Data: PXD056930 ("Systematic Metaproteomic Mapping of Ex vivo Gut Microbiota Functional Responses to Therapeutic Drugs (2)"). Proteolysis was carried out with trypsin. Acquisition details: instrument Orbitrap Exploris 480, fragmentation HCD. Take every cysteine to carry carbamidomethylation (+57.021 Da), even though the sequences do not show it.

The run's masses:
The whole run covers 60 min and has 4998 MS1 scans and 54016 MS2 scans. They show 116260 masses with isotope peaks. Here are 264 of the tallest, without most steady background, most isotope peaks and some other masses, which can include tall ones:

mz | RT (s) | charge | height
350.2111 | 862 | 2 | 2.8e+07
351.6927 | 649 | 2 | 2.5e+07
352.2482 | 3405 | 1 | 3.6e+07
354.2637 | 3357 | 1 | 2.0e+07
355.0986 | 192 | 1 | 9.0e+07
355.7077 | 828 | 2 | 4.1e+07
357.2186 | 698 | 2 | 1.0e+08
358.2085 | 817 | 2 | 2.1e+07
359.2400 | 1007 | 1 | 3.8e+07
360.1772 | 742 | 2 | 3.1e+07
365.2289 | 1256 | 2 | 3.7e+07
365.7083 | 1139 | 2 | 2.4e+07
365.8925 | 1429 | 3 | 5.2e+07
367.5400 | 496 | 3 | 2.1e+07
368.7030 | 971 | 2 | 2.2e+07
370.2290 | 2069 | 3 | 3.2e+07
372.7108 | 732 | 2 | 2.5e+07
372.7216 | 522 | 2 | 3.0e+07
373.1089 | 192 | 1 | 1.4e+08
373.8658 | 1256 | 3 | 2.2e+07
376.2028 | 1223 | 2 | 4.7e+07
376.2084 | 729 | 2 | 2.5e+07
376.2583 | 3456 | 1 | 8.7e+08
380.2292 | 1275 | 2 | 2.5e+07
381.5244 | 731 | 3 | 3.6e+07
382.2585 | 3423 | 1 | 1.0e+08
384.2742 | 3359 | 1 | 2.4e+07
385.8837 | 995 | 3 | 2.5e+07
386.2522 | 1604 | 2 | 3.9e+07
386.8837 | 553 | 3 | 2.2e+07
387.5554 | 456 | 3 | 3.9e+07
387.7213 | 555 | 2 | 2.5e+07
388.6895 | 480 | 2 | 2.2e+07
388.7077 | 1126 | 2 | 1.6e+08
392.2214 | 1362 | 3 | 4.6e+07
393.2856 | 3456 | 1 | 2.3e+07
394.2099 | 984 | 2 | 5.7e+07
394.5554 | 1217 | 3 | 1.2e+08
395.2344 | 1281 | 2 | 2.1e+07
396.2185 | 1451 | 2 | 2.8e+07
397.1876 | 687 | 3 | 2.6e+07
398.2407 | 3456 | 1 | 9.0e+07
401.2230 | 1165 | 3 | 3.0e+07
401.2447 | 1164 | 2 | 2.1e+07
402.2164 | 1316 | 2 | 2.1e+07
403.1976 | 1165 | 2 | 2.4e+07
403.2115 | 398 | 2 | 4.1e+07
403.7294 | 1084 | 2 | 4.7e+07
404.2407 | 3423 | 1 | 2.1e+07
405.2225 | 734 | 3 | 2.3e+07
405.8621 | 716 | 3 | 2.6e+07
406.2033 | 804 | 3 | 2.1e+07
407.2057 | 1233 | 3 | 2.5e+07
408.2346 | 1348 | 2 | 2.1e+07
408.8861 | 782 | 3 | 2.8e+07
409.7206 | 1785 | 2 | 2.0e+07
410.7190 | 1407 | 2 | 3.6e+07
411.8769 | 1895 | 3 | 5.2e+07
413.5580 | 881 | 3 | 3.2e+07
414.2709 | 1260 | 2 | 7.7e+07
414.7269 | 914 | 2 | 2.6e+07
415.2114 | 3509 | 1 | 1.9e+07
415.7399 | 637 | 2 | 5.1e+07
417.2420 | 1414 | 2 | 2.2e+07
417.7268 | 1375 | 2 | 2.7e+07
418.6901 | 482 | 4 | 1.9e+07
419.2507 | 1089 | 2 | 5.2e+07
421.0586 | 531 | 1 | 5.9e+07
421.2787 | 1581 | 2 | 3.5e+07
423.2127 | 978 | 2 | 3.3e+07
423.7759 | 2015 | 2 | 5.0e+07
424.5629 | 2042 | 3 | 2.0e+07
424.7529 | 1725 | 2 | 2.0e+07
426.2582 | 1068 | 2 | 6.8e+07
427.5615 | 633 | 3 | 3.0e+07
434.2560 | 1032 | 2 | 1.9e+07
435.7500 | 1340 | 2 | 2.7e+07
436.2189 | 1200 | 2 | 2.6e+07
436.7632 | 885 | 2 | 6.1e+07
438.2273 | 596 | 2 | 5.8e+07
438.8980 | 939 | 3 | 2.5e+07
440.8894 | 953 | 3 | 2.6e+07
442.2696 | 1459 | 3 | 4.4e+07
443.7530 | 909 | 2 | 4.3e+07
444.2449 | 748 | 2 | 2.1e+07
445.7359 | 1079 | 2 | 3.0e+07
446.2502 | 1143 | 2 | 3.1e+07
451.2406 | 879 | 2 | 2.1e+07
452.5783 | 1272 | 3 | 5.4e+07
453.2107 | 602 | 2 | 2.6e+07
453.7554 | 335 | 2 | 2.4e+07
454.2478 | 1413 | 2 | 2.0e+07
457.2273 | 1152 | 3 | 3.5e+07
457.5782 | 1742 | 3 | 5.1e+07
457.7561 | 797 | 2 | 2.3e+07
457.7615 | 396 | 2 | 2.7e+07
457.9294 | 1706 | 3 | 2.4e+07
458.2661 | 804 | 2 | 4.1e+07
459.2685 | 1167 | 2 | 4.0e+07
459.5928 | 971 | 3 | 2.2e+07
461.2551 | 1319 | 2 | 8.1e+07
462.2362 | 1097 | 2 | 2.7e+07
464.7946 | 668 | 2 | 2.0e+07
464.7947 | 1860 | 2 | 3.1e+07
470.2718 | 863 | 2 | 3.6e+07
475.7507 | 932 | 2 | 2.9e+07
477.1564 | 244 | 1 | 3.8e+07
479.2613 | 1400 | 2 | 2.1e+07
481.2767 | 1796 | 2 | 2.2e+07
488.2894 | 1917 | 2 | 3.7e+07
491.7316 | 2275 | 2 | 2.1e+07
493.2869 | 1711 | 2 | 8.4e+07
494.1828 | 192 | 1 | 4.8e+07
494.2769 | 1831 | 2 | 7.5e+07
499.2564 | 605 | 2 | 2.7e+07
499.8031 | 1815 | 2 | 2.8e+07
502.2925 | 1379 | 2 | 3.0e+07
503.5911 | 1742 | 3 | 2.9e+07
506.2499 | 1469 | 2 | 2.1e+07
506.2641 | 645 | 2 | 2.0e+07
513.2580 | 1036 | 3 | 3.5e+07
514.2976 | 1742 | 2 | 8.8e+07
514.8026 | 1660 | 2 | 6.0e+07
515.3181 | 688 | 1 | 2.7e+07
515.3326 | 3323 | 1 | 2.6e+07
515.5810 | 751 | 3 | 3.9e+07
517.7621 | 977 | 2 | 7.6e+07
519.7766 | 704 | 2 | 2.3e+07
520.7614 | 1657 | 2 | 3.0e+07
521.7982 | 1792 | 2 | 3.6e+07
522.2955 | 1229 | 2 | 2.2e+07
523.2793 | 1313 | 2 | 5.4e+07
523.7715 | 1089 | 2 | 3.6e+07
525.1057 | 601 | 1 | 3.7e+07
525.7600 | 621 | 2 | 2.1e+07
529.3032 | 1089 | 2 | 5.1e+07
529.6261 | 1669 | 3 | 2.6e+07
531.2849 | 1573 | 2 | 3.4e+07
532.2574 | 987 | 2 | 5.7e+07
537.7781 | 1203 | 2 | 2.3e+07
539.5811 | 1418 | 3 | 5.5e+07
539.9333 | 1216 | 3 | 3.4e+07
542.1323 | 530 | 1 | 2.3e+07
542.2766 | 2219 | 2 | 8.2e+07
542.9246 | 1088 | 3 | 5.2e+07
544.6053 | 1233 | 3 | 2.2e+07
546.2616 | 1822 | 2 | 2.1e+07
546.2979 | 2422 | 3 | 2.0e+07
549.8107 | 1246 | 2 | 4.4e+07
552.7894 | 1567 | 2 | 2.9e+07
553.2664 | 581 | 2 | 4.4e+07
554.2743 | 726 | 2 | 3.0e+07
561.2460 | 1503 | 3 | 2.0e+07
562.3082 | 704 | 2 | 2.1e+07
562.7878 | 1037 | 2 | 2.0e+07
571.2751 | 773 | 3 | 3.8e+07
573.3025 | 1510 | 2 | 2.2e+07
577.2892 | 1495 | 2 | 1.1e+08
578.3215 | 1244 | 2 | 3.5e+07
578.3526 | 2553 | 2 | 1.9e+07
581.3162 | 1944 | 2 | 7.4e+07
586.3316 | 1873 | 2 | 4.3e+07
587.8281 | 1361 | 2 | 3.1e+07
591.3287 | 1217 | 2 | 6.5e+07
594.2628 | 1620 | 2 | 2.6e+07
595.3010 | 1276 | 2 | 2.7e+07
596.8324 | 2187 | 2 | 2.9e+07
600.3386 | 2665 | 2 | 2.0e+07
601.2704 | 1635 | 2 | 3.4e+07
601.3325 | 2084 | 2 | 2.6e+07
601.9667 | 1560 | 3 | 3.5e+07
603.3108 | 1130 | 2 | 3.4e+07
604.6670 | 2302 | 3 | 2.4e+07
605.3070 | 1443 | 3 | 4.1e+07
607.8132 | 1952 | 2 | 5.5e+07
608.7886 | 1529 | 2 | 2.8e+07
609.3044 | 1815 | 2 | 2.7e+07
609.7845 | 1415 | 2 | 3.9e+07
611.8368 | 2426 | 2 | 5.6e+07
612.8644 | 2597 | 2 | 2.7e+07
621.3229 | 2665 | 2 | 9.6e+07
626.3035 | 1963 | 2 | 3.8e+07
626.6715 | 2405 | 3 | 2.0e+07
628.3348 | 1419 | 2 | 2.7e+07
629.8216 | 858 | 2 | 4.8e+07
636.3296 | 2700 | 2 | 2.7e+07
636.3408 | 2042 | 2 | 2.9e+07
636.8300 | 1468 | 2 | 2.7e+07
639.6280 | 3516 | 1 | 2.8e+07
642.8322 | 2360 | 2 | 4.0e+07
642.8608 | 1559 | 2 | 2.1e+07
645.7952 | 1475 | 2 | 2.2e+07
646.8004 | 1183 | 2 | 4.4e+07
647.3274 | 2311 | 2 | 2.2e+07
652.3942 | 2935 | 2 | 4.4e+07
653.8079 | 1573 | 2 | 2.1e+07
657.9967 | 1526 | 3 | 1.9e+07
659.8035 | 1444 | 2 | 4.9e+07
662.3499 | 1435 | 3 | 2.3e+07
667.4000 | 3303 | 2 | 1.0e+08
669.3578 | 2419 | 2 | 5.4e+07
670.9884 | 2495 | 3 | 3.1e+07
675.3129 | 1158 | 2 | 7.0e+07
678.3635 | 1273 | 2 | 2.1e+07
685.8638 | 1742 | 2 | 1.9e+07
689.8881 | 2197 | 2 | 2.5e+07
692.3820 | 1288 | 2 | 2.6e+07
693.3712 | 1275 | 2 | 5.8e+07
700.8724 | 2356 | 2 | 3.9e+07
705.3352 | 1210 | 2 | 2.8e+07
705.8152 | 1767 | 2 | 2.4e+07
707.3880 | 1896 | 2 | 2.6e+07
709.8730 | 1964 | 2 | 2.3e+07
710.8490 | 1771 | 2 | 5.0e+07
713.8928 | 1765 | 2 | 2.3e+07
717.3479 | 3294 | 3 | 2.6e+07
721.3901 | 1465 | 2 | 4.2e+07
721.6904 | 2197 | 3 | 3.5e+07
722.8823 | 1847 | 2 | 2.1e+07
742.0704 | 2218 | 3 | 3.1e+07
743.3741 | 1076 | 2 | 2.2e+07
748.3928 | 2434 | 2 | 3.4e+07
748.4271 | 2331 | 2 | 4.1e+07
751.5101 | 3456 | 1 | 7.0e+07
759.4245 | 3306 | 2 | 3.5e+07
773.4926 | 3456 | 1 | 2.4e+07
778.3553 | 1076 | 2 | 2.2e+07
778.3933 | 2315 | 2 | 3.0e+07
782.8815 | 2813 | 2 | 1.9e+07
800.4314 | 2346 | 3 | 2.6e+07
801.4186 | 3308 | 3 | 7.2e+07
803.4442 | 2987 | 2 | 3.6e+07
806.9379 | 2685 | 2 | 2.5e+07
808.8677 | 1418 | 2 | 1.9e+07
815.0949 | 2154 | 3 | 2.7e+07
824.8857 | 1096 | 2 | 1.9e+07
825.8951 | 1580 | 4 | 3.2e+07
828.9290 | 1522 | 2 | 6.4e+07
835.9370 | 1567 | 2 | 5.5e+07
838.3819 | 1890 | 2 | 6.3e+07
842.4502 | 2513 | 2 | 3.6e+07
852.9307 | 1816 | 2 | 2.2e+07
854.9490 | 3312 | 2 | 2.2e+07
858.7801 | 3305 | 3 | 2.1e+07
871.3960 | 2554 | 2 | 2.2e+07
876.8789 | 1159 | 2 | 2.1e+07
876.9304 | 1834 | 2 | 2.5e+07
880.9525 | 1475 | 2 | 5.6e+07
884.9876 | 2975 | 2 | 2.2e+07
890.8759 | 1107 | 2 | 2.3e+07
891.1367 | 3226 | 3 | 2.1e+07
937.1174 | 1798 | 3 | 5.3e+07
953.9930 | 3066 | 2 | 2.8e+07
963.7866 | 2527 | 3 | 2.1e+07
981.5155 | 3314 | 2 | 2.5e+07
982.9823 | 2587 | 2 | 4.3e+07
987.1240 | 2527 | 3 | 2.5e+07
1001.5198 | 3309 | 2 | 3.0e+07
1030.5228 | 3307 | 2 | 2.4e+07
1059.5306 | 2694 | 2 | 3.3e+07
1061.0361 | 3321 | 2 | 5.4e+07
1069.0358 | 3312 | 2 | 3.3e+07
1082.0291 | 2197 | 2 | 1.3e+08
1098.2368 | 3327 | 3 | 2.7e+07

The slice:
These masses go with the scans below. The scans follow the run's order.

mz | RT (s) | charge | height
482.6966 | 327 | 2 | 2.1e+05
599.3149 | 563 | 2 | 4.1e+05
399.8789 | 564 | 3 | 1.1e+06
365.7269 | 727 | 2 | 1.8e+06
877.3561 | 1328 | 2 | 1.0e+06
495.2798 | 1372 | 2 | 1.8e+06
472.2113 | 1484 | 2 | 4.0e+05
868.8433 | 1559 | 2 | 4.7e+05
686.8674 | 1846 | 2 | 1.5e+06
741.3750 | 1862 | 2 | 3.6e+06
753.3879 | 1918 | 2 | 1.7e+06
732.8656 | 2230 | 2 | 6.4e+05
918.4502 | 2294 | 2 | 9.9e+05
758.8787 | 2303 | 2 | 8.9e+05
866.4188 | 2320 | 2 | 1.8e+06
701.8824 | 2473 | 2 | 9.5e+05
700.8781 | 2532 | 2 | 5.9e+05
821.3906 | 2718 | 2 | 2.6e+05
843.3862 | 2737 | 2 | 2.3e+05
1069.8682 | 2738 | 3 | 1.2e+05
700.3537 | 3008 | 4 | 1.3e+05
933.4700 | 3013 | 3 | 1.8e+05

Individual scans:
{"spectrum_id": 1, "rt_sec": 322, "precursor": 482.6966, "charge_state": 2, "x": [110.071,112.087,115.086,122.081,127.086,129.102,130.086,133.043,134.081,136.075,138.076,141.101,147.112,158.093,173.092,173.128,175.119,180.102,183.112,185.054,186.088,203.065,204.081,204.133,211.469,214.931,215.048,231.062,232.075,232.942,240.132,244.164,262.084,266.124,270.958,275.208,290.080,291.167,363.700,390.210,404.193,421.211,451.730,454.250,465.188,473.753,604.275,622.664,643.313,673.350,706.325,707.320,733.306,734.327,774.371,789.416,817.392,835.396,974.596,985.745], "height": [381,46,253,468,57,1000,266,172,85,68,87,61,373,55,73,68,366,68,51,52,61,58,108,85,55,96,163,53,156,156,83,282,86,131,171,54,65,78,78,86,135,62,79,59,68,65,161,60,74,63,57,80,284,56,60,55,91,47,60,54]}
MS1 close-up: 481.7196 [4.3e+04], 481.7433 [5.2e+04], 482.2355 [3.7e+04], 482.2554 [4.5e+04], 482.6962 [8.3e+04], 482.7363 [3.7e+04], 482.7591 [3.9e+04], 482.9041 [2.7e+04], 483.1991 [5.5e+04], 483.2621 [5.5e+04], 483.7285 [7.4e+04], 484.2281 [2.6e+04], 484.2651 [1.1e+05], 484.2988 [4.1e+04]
Ions assigned:
y1 147.112
y2 244.164
y3 404.193
y5 604.275
y6 733.306
b2 232.075
y1-H2O 129.102
y1-NH3 130.086
a2 204.081
imm C(cam) 133.043
Peptide call: ACEAECPK (confidence 95%)

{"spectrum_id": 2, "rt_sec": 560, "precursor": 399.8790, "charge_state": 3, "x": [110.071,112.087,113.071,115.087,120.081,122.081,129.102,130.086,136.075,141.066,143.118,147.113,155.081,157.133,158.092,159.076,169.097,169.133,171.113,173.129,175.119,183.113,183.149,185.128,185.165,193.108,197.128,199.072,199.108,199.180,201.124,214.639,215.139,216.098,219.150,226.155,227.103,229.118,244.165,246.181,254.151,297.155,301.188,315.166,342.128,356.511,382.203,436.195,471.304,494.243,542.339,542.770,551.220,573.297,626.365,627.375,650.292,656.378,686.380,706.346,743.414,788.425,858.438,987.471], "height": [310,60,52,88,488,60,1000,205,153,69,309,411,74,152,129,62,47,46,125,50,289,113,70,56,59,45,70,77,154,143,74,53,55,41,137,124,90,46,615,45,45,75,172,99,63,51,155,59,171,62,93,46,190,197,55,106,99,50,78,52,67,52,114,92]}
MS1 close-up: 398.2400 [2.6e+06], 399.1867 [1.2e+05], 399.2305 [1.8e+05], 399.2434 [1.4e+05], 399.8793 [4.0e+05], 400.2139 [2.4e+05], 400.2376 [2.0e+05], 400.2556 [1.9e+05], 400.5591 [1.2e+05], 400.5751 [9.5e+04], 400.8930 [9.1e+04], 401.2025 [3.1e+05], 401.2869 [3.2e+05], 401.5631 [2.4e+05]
Ions assigned:
y1 147.113
y2 244.165
y4 471.304
y5 542.339
y6 656.378
y7 743.414
y8 858.438
y9 987.471
y9(2+) 494.243
y10(2+) 542.770
y1-H2O 129.102
y1-NH3 130.086
y2-H2O 226.155
a2 183.149
int PED 342.128
imm R-NH3 112.087
Peptide call: LPEDSNAARPK (confidence 99%)

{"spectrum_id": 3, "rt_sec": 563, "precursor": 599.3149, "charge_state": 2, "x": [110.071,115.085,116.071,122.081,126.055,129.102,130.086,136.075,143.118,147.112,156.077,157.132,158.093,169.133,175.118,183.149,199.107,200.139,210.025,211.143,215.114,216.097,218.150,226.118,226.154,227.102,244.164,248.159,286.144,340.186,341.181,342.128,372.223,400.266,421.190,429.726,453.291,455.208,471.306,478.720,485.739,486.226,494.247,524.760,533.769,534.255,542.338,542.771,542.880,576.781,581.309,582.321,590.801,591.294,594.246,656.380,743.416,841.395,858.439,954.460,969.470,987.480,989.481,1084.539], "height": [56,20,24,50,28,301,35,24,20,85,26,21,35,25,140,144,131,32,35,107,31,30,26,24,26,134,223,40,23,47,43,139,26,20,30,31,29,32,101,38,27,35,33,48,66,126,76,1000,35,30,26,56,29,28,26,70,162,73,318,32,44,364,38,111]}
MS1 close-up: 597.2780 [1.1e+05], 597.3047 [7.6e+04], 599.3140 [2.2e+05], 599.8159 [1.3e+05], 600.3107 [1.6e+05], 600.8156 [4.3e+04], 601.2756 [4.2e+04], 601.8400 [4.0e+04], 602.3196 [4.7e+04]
The same neutral mass as scan 2, in a different charge state and at about the same time. Shared peaks include that scan's y4, y5, y6, y7, y8, y9, y9(2+) and y10(2+).
Ions assigned:
y1 147.112
y2 244.164
y3 400.266
y4 471.306
y5 542.338
y6 656.380
y7 743.416
y8 858.439
y8(2+) 429.726
y9 987.480
y9(2+) 494.247
y10 1084.539
y10(2+) 542.771
b2 211.143
b3 340.186
b4 455.208
b9 954.460
y1-H2O 129.102
y1-NH3 130.086
y2-H2O 226.154
y4-H2O 453.291
y9-H2O 969.470
y9-NH3(2+) 485.739
y10-H2O(2+) 533.769
y10-NH3(2+) 534.255
a2 183.149
parent-NH3(2+) 590.801
int PE-CO 199.107
int PE 227.102
int PED 342.128
Peptide call: LPEDSNAARPK (confidence 99%)

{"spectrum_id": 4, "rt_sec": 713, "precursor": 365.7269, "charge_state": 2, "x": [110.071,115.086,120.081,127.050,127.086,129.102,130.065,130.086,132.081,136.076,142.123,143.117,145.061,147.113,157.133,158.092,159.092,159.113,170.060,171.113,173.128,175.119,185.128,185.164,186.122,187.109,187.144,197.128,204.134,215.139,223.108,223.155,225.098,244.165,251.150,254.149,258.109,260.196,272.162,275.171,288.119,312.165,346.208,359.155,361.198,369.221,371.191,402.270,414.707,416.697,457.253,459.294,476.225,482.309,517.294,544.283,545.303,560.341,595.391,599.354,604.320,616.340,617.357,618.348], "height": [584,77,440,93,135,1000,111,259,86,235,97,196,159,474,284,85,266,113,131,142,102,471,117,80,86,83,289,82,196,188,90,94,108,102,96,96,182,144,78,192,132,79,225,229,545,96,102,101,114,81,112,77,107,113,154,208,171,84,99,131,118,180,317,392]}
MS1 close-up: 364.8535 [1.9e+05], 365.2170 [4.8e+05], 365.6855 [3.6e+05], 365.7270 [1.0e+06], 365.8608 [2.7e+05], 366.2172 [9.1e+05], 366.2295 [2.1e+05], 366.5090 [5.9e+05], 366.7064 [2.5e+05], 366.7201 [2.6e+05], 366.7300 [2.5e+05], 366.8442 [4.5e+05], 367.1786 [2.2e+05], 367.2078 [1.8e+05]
Ions assigned:
y1 147.113
y2 204.134
y3 275.171
y4 346.208
y5 459.294
y6 560.341
y7 617.357
b2 171.113
b3 272.162
y1-H2O 129.102
y1-NH3 130.086
y2-H2O 186.122
y2-NH3 187.109
y7-H2O 599.354
b3-H2O 254.149
a2 143.117
a3 244.165
Peptide call: LGTLAAGK (confidence 65%); else LASLAAGK (confidence 30%)

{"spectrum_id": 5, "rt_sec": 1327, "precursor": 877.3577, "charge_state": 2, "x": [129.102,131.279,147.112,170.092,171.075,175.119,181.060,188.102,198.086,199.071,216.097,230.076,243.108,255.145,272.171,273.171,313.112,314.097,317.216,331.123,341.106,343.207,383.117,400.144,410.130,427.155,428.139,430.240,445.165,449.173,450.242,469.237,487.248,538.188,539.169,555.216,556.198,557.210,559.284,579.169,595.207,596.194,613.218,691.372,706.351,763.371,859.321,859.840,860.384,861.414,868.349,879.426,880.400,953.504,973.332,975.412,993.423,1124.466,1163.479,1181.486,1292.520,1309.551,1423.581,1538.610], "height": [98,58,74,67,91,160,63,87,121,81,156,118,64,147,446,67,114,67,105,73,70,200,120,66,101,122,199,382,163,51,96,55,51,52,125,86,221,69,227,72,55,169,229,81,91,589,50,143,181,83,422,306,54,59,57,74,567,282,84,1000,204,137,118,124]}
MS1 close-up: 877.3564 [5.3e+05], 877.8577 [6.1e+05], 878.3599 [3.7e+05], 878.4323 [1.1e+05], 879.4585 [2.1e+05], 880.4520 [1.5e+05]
Ions assigned:
y1 175.119
y2 272.171
y3 343.207
y4 430.240
y5 559.284
y6 706.351
y7 763.371
y9 993.423
y10 1124.466
y11 1181.486
y12 1309.551
y13 1423.581
y14 1538.610
b2 216.097
b3 331.123
b4 445.165
y2-NH3 255.145
y8-H2O 860.384
y9-H2O 975.412
y11-H2O 1163.479
y12-NH3 1292.520
b2-H2O 198.086
b2-NH3 199.071
b3-H2O 313.112
b3-NH3 314.097
b4-H2O 427.155
b4-NH3 428.139
b5-H2O 555.216
b5-NH3 556.198
b6-NH3 613.218
b9-H2O 973.332
a2 188.102
parent-H2O(2+) 868.349
int DN 230.076
int NQ 243.108
Peptide call: QSDNQGMDDGFESAPR (confidence 99%)

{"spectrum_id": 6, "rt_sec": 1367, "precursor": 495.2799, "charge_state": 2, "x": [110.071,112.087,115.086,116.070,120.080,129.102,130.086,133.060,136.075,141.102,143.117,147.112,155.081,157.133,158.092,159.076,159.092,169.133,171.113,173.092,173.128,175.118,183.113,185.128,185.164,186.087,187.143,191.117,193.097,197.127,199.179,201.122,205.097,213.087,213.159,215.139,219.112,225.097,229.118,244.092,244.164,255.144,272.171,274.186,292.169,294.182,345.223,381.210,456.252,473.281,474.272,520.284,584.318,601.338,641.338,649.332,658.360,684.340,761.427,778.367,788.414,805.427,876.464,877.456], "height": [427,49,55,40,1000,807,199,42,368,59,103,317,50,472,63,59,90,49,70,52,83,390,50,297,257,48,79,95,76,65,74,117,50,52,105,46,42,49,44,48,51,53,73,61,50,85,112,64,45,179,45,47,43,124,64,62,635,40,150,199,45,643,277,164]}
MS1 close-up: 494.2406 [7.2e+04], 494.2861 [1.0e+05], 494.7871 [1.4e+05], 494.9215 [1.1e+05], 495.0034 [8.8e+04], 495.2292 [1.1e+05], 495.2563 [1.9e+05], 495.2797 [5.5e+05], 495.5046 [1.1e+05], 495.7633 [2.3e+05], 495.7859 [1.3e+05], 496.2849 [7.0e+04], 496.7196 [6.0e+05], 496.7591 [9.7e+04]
Ions assigned:
y1 175.118
y2 274.186
y3 345.223
y4 473.281
y5 601.338
y6 658.360
y7 805.427
y8 876.464
b2 185.128
y1-NH3 158.092
y4-NH3 456.252
y5-NH3 584.318
y6-NH3 641.338
a2 157.133
int AV-CO 143.117
int AV 171.113
int GQ 186.087
int AF-CO 191.117
int FG 205.097
int AF 219.112
imm R-NH3 112.087
imm F 120.080
Peptide call: LAFGQQAVR (confidence 99%)

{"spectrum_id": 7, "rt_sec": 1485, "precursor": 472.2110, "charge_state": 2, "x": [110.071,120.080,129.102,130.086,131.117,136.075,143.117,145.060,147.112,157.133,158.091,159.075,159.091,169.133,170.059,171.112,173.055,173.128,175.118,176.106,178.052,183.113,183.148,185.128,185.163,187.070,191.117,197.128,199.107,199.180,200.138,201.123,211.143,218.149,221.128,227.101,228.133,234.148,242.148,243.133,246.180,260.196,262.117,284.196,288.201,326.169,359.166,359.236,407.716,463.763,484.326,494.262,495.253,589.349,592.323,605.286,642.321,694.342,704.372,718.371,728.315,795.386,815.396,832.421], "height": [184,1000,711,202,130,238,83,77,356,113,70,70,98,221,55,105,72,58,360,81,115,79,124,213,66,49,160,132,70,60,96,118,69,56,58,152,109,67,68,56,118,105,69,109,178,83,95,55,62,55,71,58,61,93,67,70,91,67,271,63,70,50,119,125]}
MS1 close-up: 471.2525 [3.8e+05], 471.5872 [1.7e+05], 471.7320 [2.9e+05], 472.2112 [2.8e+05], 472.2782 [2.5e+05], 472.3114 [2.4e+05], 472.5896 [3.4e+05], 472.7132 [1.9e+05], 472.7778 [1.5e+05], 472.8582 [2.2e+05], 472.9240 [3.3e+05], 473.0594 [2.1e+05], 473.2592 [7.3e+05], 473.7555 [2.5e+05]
Ions assigned:
y1 147.112
y4 495.253
y5 642.321
b2 173.055
y1-H2O 129.102
y1-NH3 130.086
a2 145.060
imm F 120.080
Peptide call: DGEFNFSK (confidence 85%)

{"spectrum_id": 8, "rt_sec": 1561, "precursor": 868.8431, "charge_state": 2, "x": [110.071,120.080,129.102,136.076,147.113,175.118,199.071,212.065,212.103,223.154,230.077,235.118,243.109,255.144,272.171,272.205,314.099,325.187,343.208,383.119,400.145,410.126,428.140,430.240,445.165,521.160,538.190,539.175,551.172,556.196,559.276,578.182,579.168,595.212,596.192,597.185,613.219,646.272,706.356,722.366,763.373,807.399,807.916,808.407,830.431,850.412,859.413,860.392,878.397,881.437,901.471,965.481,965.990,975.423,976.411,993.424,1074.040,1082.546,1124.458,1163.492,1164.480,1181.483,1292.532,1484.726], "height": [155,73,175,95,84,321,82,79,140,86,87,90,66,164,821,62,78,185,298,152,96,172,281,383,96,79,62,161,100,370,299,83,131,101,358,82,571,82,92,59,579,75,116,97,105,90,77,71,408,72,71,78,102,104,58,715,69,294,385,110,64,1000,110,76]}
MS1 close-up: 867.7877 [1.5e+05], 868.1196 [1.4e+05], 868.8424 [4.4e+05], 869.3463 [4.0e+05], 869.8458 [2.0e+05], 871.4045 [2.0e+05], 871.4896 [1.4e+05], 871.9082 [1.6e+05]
Compared with scan 5, this peptide measures about 17.03 Da lighter. The peaks in common include that scan's y3, y4, y5, y6, y7, y9, y10 and y11. Moved by the same mass: scan 5's b2 to 199.071, b3 to 314.099, b4 to 428.140.
Ions assigned:
y1 175.118
y2 272.171
y3 343.208
y4 430.240
y5 559.276
y6 706.356
y7 763.373
y8 878.397
y9 993.424
y10 1124.458
y11 1181.483
b2 199.071
b3 314.099
b4 428.140
b5 556.196
b6 613.219
y2-NH3 255.144
y8-H2O 860.392
y9-H2O 975.423
y12-H2O(2+) 646.272
b4-H2O 410.126
b5-H2O 538.190
b5-NH3 539.175
b6-H2O 595.212
b6-NH3 596.192
a4 400.145
int DN 230.077
int NQ 243.109
int SDNQ 445.165
imm F 120.080
Peptide call: [Gln->pyro-Glu]-QSDNQGMDDGFESAPR (confidence 99%)

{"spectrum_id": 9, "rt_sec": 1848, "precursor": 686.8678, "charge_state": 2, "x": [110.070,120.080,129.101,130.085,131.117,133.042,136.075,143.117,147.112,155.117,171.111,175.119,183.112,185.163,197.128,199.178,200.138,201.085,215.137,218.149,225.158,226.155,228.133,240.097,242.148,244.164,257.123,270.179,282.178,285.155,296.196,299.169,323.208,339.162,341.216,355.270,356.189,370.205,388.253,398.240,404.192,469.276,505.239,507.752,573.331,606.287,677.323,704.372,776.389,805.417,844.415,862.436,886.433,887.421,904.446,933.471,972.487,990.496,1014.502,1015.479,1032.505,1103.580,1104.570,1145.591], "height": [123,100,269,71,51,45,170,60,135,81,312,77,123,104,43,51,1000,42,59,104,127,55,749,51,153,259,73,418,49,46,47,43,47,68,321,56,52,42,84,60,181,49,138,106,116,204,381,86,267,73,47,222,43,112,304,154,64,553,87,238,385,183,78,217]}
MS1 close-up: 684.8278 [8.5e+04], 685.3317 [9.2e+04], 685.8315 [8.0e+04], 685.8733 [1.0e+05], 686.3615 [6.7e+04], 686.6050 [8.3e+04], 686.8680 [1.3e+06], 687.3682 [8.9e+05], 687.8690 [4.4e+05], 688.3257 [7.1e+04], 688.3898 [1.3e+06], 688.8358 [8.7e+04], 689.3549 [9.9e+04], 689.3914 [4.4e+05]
Ions assigned:
y1 147.112
y2 244.164
y3 404.192
y4 505.239
y5 606.287
y6 677.323
y6(2+) 339.162
y10 1145.591
b2 228.133
y1-H2O 129.101
y1-NH3 130.085
y2-H2O 226.155
a2 200.138
int LVQ 341.216
int VQQ 356.189
int QQI 370.205
int LVQQ 469.276
imm C(cam) 133.042
Peptide call: NLVQQIATTCPK (confidence 95%)

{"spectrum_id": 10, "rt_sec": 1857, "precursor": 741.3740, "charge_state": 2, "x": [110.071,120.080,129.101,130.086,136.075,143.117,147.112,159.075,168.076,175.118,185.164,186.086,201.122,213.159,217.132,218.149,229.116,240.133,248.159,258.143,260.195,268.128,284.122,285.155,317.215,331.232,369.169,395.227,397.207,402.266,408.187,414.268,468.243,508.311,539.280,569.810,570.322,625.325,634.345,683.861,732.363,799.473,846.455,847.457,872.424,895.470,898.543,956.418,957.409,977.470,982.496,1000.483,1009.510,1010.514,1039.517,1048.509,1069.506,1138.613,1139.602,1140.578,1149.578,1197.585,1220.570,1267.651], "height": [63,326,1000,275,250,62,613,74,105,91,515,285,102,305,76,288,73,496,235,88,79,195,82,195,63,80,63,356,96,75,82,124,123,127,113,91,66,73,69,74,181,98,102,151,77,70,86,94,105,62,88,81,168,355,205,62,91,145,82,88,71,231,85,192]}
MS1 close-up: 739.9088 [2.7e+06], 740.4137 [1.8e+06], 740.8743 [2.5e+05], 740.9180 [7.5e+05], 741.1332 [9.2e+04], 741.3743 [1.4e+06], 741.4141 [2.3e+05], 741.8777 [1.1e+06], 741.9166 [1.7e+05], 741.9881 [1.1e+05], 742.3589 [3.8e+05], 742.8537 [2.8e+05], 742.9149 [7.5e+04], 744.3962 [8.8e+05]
Ions assigned:
y1 147.112
y2 248.159
y3 395.227
y4 508.311
y7 895.470
y8 982.496
y9 1039.517
y11 1197.585
b2 186.086
b3 285.155
y1-H2O 129.101
y1-NH3 130.086
b2-H2O 168.076
b3-NH3 268.128
b10-H2O 956.418
b10-NH3 957.409
b11-H2O 1069.506
parent-H2O(2+) 732.363
int VGT-H2O 240.133
int VGT 258.143
imm F 120.080
Peptide call: QGVGTGSCNLIFTK (confidence 99%)
Likely co-fragmented peptide: IVEKYDSLEALAK [z=2] - b2 213.159, y2 218.149, y3 331.232, y4 402.266, y8 846.455, y9 1009.510

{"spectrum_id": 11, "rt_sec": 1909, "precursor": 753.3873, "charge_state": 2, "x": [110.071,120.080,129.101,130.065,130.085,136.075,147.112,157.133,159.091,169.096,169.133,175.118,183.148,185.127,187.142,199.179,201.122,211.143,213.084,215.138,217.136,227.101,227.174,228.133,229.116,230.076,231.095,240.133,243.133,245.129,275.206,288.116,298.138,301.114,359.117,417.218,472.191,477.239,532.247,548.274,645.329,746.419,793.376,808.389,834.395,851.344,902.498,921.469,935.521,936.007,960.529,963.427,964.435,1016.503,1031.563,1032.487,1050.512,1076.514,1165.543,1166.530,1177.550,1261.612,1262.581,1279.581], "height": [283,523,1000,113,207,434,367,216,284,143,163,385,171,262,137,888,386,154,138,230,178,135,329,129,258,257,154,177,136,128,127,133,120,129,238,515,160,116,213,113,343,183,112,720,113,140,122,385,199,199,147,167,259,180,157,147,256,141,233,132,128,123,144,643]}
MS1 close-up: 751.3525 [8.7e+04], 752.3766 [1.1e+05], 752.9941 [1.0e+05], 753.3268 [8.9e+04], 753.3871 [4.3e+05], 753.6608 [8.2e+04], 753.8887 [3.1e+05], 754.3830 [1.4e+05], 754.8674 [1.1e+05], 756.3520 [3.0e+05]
Ions assigned:
y1 175.118
y4 417.218
y5 532.247
y6 645.329
y7 808.389
y8 921.469
y9 1050.512
y10 1165.543
y11 1279.581
b2 227.174
a2 199.179
int NDE 359.117
imm Y 136.075
Peptide call: IINDELYLDGNAR (confidence 99%)

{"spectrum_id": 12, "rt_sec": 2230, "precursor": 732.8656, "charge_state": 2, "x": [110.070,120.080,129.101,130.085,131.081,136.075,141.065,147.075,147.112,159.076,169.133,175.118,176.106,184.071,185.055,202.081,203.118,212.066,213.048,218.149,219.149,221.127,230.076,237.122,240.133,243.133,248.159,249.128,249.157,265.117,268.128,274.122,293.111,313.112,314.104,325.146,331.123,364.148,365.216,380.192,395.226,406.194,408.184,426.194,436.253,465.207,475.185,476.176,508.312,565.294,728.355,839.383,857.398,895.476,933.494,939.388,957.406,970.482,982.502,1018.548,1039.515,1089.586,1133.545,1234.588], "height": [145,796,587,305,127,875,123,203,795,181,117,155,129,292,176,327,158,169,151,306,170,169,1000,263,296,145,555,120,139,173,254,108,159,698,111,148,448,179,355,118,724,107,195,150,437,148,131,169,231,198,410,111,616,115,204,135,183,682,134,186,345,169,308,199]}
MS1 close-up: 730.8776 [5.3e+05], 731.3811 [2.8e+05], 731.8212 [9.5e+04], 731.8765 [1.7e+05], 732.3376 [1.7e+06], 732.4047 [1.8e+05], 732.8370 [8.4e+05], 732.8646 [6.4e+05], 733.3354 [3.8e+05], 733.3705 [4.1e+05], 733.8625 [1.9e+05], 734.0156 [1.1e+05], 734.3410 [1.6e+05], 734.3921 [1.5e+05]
Compared with scan 10, this peptide measures about 17.02 Da lighter. Recurring here: scan 10's y1, y2, y3, y4, y7, y8 and y9.
Ions assigned:
y1 147.112
y2 248.159
y3 395.226
y4 508.312
y7 895.476
y8 982.502
y9 1039.515
b3 268.128
b4 325.146
b5 426.194
b10 957.406
y1-H2O 129.101
y1-NH3 130.085
b5-H2O 408.184
b6-H2O 465.207
b10-H2O 939.388
a2 141.065
a3 240.133
imm F 120.080
Peptide call: [Gln->pyro-Glu]-QGVGTGSCNLIFTK (confidence 90%)
Likely co-fragmented peptide: NDTYLEYEAFAK [z=2] - y2 218.149, b2 230.076, b3 331.123, y3 365.216, y4 436.253, y5 565.294, y6 728.355, y7 857.398, y8 970.482, y9 1133.545, y10 1234.588

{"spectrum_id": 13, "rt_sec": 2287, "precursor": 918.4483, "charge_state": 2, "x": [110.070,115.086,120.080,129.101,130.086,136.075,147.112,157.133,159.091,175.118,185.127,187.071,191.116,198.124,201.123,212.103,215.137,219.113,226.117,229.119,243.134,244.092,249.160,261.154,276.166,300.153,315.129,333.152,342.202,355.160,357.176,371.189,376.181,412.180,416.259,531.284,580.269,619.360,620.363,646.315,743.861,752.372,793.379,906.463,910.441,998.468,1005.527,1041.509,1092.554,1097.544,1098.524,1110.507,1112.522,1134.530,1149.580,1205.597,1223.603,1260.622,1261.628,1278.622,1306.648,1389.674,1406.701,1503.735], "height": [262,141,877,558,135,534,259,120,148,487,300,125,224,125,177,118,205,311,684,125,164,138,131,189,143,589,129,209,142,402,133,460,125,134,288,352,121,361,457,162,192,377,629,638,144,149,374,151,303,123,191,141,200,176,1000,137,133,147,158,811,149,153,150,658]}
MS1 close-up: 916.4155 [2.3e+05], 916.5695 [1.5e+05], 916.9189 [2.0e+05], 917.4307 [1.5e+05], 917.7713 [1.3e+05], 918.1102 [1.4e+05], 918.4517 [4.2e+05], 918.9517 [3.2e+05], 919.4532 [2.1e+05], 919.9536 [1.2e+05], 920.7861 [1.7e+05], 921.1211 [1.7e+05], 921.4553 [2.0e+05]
Ions assigned:
y1 175.118
y3 416.259
y4 531.284
y5 646.315
y6 793.379
y7 906.463
y8 1005.527
y9 1092.554
y10 1149.580
y11 1278.622
y12 1406.701
y13 1503.735
y13(2+) 752.372
b2 219.113
b3 333.152
y11-H2O 1260.622
y12-NH3 1389.674
y13-NH3(2+) 743.861
a2 191.116
int EG 187.071
int PQ-CO 198.124
int NP 212.103
int PQ 226.117
int DQ 244.092
int QEG 315.129
int PQE 355.160
int DQI 357.176
int IFD 376.181
int PQEG 412.180
imm F 120.080
y11-H2O 13C 1261.628
Peptide call: FANPQEGSVIFDDQIR (confidence 99%)

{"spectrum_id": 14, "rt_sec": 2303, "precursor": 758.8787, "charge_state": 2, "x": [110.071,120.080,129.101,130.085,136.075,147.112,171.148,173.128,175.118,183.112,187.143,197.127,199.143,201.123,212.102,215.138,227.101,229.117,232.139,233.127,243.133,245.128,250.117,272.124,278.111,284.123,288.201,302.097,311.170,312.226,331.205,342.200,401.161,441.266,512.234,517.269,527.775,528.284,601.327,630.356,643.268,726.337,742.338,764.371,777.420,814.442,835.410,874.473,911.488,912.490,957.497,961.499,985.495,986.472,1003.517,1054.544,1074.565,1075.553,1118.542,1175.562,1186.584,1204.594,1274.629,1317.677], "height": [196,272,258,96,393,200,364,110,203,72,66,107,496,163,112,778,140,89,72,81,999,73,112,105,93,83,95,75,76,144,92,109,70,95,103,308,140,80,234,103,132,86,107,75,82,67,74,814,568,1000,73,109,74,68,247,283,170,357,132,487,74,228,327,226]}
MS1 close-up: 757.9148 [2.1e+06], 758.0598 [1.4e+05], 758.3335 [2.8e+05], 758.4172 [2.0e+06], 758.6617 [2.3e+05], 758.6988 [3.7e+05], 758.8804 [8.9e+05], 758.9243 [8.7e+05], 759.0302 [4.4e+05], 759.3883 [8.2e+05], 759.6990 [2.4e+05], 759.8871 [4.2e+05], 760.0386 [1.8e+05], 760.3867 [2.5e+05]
Ions assigned:
y1 175.118
y2 232.139
y3 331.205
y5 517.269
y6 630.356
y7 777.420
y8 874.473
y9 1003.517
y10 1118.542
y11 1175.562
y12 1274.629
b2 243.133
b3 342.200
y9-H2O 985.495
a2 215.138
int VGD 272.124
int GDE 302.097
int EVGD 401.161
imm F 120.080
Peptide call: IEVGDEPFIGEVGR (confidence 90%)

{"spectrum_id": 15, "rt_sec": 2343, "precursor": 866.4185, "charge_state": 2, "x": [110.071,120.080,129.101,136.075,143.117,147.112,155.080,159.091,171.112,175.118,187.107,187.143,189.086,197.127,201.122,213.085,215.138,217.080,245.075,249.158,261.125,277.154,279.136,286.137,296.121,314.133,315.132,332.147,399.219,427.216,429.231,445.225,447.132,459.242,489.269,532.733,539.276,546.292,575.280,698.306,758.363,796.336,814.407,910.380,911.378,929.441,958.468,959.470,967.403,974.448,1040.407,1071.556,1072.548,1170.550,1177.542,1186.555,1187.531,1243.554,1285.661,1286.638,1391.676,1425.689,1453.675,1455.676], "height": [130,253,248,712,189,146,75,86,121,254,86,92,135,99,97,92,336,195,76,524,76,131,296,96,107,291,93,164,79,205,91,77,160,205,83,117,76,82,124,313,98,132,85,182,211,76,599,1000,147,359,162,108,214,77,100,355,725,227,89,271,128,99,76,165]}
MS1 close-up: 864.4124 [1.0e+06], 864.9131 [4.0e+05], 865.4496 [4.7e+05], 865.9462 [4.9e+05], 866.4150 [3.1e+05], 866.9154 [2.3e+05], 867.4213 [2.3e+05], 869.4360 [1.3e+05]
Ions assigned:
y2 279.136
y4 489.269
y5 546.292
y7 758.363
y13 1455.676
b2 277.154
b8 974.448
b10 1186.555
b11 1243.554
b13 1453.675
y2-CH4SO 215.138
y2-H2O 261.125
y13-CH4SO 1391.676
a2 249.158
a13 1425.689
int PVRDDD 698.306
imm Y 136.075
Peptide call: YIPVRDDDPDGPLM[Oxidation]L (confidence 55%)

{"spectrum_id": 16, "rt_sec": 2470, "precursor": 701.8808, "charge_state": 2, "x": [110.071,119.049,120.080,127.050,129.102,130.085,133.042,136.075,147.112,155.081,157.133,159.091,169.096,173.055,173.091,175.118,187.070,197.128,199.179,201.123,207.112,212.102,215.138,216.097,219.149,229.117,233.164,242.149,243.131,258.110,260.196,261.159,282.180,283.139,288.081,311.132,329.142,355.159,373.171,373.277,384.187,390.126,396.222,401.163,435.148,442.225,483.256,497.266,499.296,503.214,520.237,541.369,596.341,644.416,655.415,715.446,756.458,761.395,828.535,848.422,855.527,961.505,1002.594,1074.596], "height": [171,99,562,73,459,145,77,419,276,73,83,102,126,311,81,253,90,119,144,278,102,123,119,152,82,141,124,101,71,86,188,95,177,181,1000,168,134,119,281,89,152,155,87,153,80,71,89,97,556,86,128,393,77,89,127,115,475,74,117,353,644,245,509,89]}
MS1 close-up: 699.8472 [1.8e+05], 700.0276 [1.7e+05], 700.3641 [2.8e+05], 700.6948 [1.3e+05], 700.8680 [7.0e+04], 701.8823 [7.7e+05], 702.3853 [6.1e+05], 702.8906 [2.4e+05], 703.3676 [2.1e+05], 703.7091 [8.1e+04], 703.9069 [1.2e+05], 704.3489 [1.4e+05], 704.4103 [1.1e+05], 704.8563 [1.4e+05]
Ions assigned:
y1 147.112
y2 260.196
y3 373.277
y5 541.369
y6 655.415
y7 756.458
y8 855.527
y9 1002.594
b2 173.055
b3 288.081
b4 401.163
y1-H2O 129.102
y1-NH3 130.085
a4 373.171
int PAI 282.180
int NPA 283.139
int TNPA 384.187
int NPAI 396.222
imm F 120.080
Peptide call: GDDLFVTNPAILK (confidence 99%)

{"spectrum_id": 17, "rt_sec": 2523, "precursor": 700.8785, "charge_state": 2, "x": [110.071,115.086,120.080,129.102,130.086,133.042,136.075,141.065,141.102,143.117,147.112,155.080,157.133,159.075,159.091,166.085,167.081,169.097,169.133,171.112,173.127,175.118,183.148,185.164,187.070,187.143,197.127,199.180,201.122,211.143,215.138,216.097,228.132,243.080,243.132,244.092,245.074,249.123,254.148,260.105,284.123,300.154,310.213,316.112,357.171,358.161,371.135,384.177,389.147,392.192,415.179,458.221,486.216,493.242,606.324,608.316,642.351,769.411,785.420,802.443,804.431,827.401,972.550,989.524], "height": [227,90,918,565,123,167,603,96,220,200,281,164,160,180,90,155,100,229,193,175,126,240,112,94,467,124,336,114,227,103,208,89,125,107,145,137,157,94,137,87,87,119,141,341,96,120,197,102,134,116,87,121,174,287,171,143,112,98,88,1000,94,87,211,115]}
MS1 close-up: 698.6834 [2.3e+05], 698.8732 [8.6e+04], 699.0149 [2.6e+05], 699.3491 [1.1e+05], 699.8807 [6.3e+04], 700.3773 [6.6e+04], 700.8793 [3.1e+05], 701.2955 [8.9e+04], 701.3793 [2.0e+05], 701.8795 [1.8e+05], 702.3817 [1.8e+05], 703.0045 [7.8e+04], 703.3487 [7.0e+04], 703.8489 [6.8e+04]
Ions assigned:
y1 147.112
y3 392.192
y4 493.242
y5 606.324
y7 802.443
y9 972.550
b2 187.070
b3 316.112
b5 486.216
y1-H2O 129.102
y1-NH3 130.086
y7-NH3 785.420
a2 159.075
a5 458.221
int ELG 300.154
int IPV 310.213
int DEL 358.161
int DELG 415.179
Peptide call: ADELGIPVITNMK (confidence 99%)

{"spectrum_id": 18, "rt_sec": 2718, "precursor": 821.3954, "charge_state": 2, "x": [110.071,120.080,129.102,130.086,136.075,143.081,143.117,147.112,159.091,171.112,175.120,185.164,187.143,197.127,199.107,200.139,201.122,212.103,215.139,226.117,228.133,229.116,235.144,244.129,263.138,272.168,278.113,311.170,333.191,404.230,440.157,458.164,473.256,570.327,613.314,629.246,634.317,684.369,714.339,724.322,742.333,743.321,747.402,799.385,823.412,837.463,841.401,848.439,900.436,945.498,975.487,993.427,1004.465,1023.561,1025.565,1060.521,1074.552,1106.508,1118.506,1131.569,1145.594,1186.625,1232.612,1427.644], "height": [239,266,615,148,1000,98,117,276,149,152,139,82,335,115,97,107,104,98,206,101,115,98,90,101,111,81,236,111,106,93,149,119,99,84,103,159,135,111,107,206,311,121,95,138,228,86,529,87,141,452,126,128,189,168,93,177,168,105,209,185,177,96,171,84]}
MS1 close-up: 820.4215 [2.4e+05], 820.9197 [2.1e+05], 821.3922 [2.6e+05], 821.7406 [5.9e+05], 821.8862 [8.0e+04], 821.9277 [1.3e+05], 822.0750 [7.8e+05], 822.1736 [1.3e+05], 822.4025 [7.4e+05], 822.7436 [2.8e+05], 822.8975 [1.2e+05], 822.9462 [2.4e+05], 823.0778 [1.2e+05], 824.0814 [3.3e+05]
Ions assigned:
y1 175.120
y8 993.427
y9 1106.508
y12 1427.644
y12(2+) 714.339
b2 215.139
b2-H2O 197.127
a2 187.143
imm Y 136.075
Peptide call: TLGTYIDDIDQTMR (confidence 90%)
Likely co-fragmented peptide: TTSHDSIVYNLTADPTLTEAWK [z=3] - y1 147.112, y2 333.191, y3 404.230, y5 634.317, b7 742.333, y6 747.402, b8 841.401, y8 945.498, b9 1004.465, b10 1118.506, y10 1131.569, y11 1232.612

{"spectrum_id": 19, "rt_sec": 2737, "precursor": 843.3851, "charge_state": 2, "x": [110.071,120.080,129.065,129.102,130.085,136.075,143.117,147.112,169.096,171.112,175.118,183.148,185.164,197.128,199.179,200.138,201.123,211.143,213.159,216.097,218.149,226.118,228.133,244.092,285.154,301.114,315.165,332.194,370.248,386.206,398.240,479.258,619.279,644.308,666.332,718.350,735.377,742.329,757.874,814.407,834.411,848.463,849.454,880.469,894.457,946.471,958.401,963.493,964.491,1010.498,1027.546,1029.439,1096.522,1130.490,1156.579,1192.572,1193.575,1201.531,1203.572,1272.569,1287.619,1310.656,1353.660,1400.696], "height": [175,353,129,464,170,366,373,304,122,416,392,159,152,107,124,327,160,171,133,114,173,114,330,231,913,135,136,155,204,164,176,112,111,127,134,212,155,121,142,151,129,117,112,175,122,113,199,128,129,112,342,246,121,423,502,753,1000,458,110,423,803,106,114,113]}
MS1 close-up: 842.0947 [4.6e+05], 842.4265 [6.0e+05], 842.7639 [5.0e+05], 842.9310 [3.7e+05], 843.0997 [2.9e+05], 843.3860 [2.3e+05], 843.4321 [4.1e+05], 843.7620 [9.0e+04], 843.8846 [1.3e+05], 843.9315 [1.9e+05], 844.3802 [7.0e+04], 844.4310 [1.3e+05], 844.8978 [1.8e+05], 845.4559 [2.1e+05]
Ions assigned:
y1 175.118
y6 742.329
y8 958.401
y9 1029.439
y10 1130.490
y11 1201.531
y12 1272.569
b3 244.092
b4 301.114
a3 216.097
imm F 120.080
Peptide call: ADGGLAATASEMMFASR (confidence 99%)

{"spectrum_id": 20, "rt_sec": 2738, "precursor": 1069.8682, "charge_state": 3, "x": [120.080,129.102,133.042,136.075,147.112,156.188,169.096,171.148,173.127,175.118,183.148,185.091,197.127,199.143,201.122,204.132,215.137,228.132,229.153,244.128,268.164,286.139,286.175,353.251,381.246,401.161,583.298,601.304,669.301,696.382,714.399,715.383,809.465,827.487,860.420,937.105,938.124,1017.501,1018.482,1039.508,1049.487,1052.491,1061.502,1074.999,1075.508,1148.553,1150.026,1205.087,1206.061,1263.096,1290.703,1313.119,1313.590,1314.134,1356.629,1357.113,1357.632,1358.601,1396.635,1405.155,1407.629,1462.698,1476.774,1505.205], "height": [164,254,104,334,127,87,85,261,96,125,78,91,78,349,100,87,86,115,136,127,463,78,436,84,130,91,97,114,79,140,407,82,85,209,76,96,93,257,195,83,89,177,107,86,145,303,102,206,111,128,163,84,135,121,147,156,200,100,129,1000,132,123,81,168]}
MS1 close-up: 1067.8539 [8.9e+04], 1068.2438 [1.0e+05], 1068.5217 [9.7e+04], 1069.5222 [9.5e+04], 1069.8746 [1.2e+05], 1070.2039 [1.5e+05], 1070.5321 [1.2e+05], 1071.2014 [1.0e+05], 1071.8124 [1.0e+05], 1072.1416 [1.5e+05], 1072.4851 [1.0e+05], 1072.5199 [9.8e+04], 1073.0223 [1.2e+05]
Ions assigned:
y1 175.118
y7 714.399
y8 827.487
y15(2+) 860.420
y18(2+) 1017.501
y19(2+) 1074.999
y20(2+) 1148.553
y21(2+) 1205.087
y23(2+) 1313.119
y24(2+) 1356.629
y25(2+) 1405.155
y27(2+) 1505.205
b2 199.143
b3 286.175
y7-H2O 696.382
y8-H2O 809.465
y25-NH3(2+) 1396.635
b3-H2O 268.164
b4-H2O 381.246
a2 171.148
int SL-CO 173.127
int PS 185.091
int SL 201.122
int PST 286.139
imm F 120.080
imm Y 136.075
y19(2+) 13C 1075.508
Peptide call: VVSLPSTDIFDAQDEEYRESVLPSNVAAR (confidence 90%)

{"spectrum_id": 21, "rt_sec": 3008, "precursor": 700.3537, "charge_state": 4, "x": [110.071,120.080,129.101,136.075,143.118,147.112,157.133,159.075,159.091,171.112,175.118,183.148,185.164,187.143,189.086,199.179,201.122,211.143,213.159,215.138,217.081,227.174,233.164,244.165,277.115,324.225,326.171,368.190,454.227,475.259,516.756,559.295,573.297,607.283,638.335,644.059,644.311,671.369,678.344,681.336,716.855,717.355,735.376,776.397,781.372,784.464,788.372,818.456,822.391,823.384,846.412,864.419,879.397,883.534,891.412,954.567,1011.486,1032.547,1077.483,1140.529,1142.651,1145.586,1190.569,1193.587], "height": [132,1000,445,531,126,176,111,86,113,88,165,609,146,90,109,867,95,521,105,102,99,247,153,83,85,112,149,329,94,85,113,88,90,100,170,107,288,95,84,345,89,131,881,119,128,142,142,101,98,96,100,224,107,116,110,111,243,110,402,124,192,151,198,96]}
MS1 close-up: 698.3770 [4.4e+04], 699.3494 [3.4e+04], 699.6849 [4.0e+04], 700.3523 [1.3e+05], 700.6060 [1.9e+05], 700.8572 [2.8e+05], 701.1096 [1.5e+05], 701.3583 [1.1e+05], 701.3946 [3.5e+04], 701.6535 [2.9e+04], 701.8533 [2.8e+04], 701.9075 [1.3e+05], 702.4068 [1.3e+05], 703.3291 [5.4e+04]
Ions assigned:
y1 147.112
y4 475.259
y4(3+) 159.091
y6 735.376
y6(2+) 368.190
y7 864.419
y8 1011.486
y9 1140.529
b2 227.174
b3 324.225
b23(3+) 846.412
y1-H2O 129.101
y6-H2O 717.355
a2 199.179
int GL-CO 143.118
int GL 171.112
int IP-CO 183.148
int LT-CO 187.143
int TD-CO 189.086
int IP 211.143
int LT 215.138
int TD 217.081
int EF 277.115
int PID 326.171
int PIDQ 454.227
imm H 110.071
imm F 120.080
imm Y 136.075
Peptide call: LIPIDQLAHEAGLTDAEFEPYGRDK (confidence 90%)

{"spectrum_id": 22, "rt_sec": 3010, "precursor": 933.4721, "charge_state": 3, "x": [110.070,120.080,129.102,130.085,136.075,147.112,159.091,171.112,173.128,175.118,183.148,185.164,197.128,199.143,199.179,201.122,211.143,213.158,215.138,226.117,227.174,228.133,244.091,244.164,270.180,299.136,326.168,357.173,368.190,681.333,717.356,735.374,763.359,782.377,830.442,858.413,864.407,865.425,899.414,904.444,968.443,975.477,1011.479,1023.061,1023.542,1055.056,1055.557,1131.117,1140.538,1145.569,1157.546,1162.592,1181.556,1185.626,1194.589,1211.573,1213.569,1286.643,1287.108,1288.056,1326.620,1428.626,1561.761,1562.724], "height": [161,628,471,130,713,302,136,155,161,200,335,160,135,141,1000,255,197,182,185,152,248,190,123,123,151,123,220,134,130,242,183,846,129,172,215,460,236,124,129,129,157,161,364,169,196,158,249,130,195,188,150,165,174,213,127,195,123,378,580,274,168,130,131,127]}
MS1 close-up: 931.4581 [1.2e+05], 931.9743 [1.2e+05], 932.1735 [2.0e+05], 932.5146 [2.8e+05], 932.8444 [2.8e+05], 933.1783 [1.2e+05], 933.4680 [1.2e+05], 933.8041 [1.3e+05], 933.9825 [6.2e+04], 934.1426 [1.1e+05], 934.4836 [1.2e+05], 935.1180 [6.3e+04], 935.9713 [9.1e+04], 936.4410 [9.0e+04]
The same neutral mass as scan 21, in a different charge state and at about the same time. Recurring here: scan 21's b2, y1, y6, y6(2+), y7, y8 and y9.
Ions assigned:
y1 147.112
y6 735.374
y6(2+) 368.190
y7 864.407
y8 1011.479
y9 1140.538
y10 1211.573
y11 1326.620
y16(2+) 899.414
y21(2+) 1181.556
y23(2+) 1286.643
b2 227.174
b21(2+) 1162.592
y1-H2O 129.102
y1-NH3 130.085
y6-H2O 717.356
a2 199.179
int GL 171.112
int IP-CO 183.148
int LT-H2O 197.128
int IP 211.143
int LT 215.138
int DQ 244.091
int PID 326.168
int IDQ 357.173
imm H 110.070
imm F 120.080
imm Y 136.075
Peptide call: LIPIDQLAHEAGLTDAEFEPYGRDK (confidence 90%)

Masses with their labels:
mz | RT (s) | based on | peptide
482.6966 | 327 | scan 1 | ACEAECPK
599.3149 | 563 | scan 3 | LPEDSNAARPK
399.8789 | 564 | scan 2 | LPEDSNAARPK
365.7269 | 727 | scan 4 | LGTLAAGK (uncertain)
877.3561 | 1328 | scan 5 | QSDNQGMDDGFESAPR
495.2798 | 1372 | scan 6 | LAFGQQAVR
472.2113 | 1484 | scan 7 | DGEFNFSK
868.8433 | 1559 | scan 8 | [Gln->pyro-Glu]-QSDNQGMDDGFESAPR
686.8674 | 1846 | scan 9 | NLVQQIATTCPK
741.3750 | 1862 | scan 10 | QGVGTGSCNLIFTK
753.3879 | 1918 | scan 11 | IINDELYLDGNAR
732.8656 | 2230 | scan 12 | [Gln->pyro-Glu]-QGVGTGSCNLIFTK
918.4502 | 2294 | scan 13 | FANPQEGSVIFDDQIR
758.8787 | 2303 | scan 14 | IEVGDEPFIGEVGR
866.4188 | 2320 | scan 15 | YIPVRDDDPDGPLM[Oxidation]L (uncertain)
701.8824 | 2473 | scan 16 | GDDLFVTNPAILK
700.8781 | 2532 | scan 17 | ADELGIPVITNMK
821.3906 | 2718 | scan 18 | TLGTYIDDIDQTMR
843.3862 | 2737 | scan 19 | ADGGLAATASEMMFASR
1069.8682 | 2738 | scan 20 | VVSLPSTDIFDAQDEEYRESVLPSNVAAR
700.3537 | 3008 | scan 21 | LIPIDQLAHEAGLTDAEFEPYGRDK
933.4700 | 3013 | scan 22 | LIPIDQLAHEAGLTDAEFEPYGRDK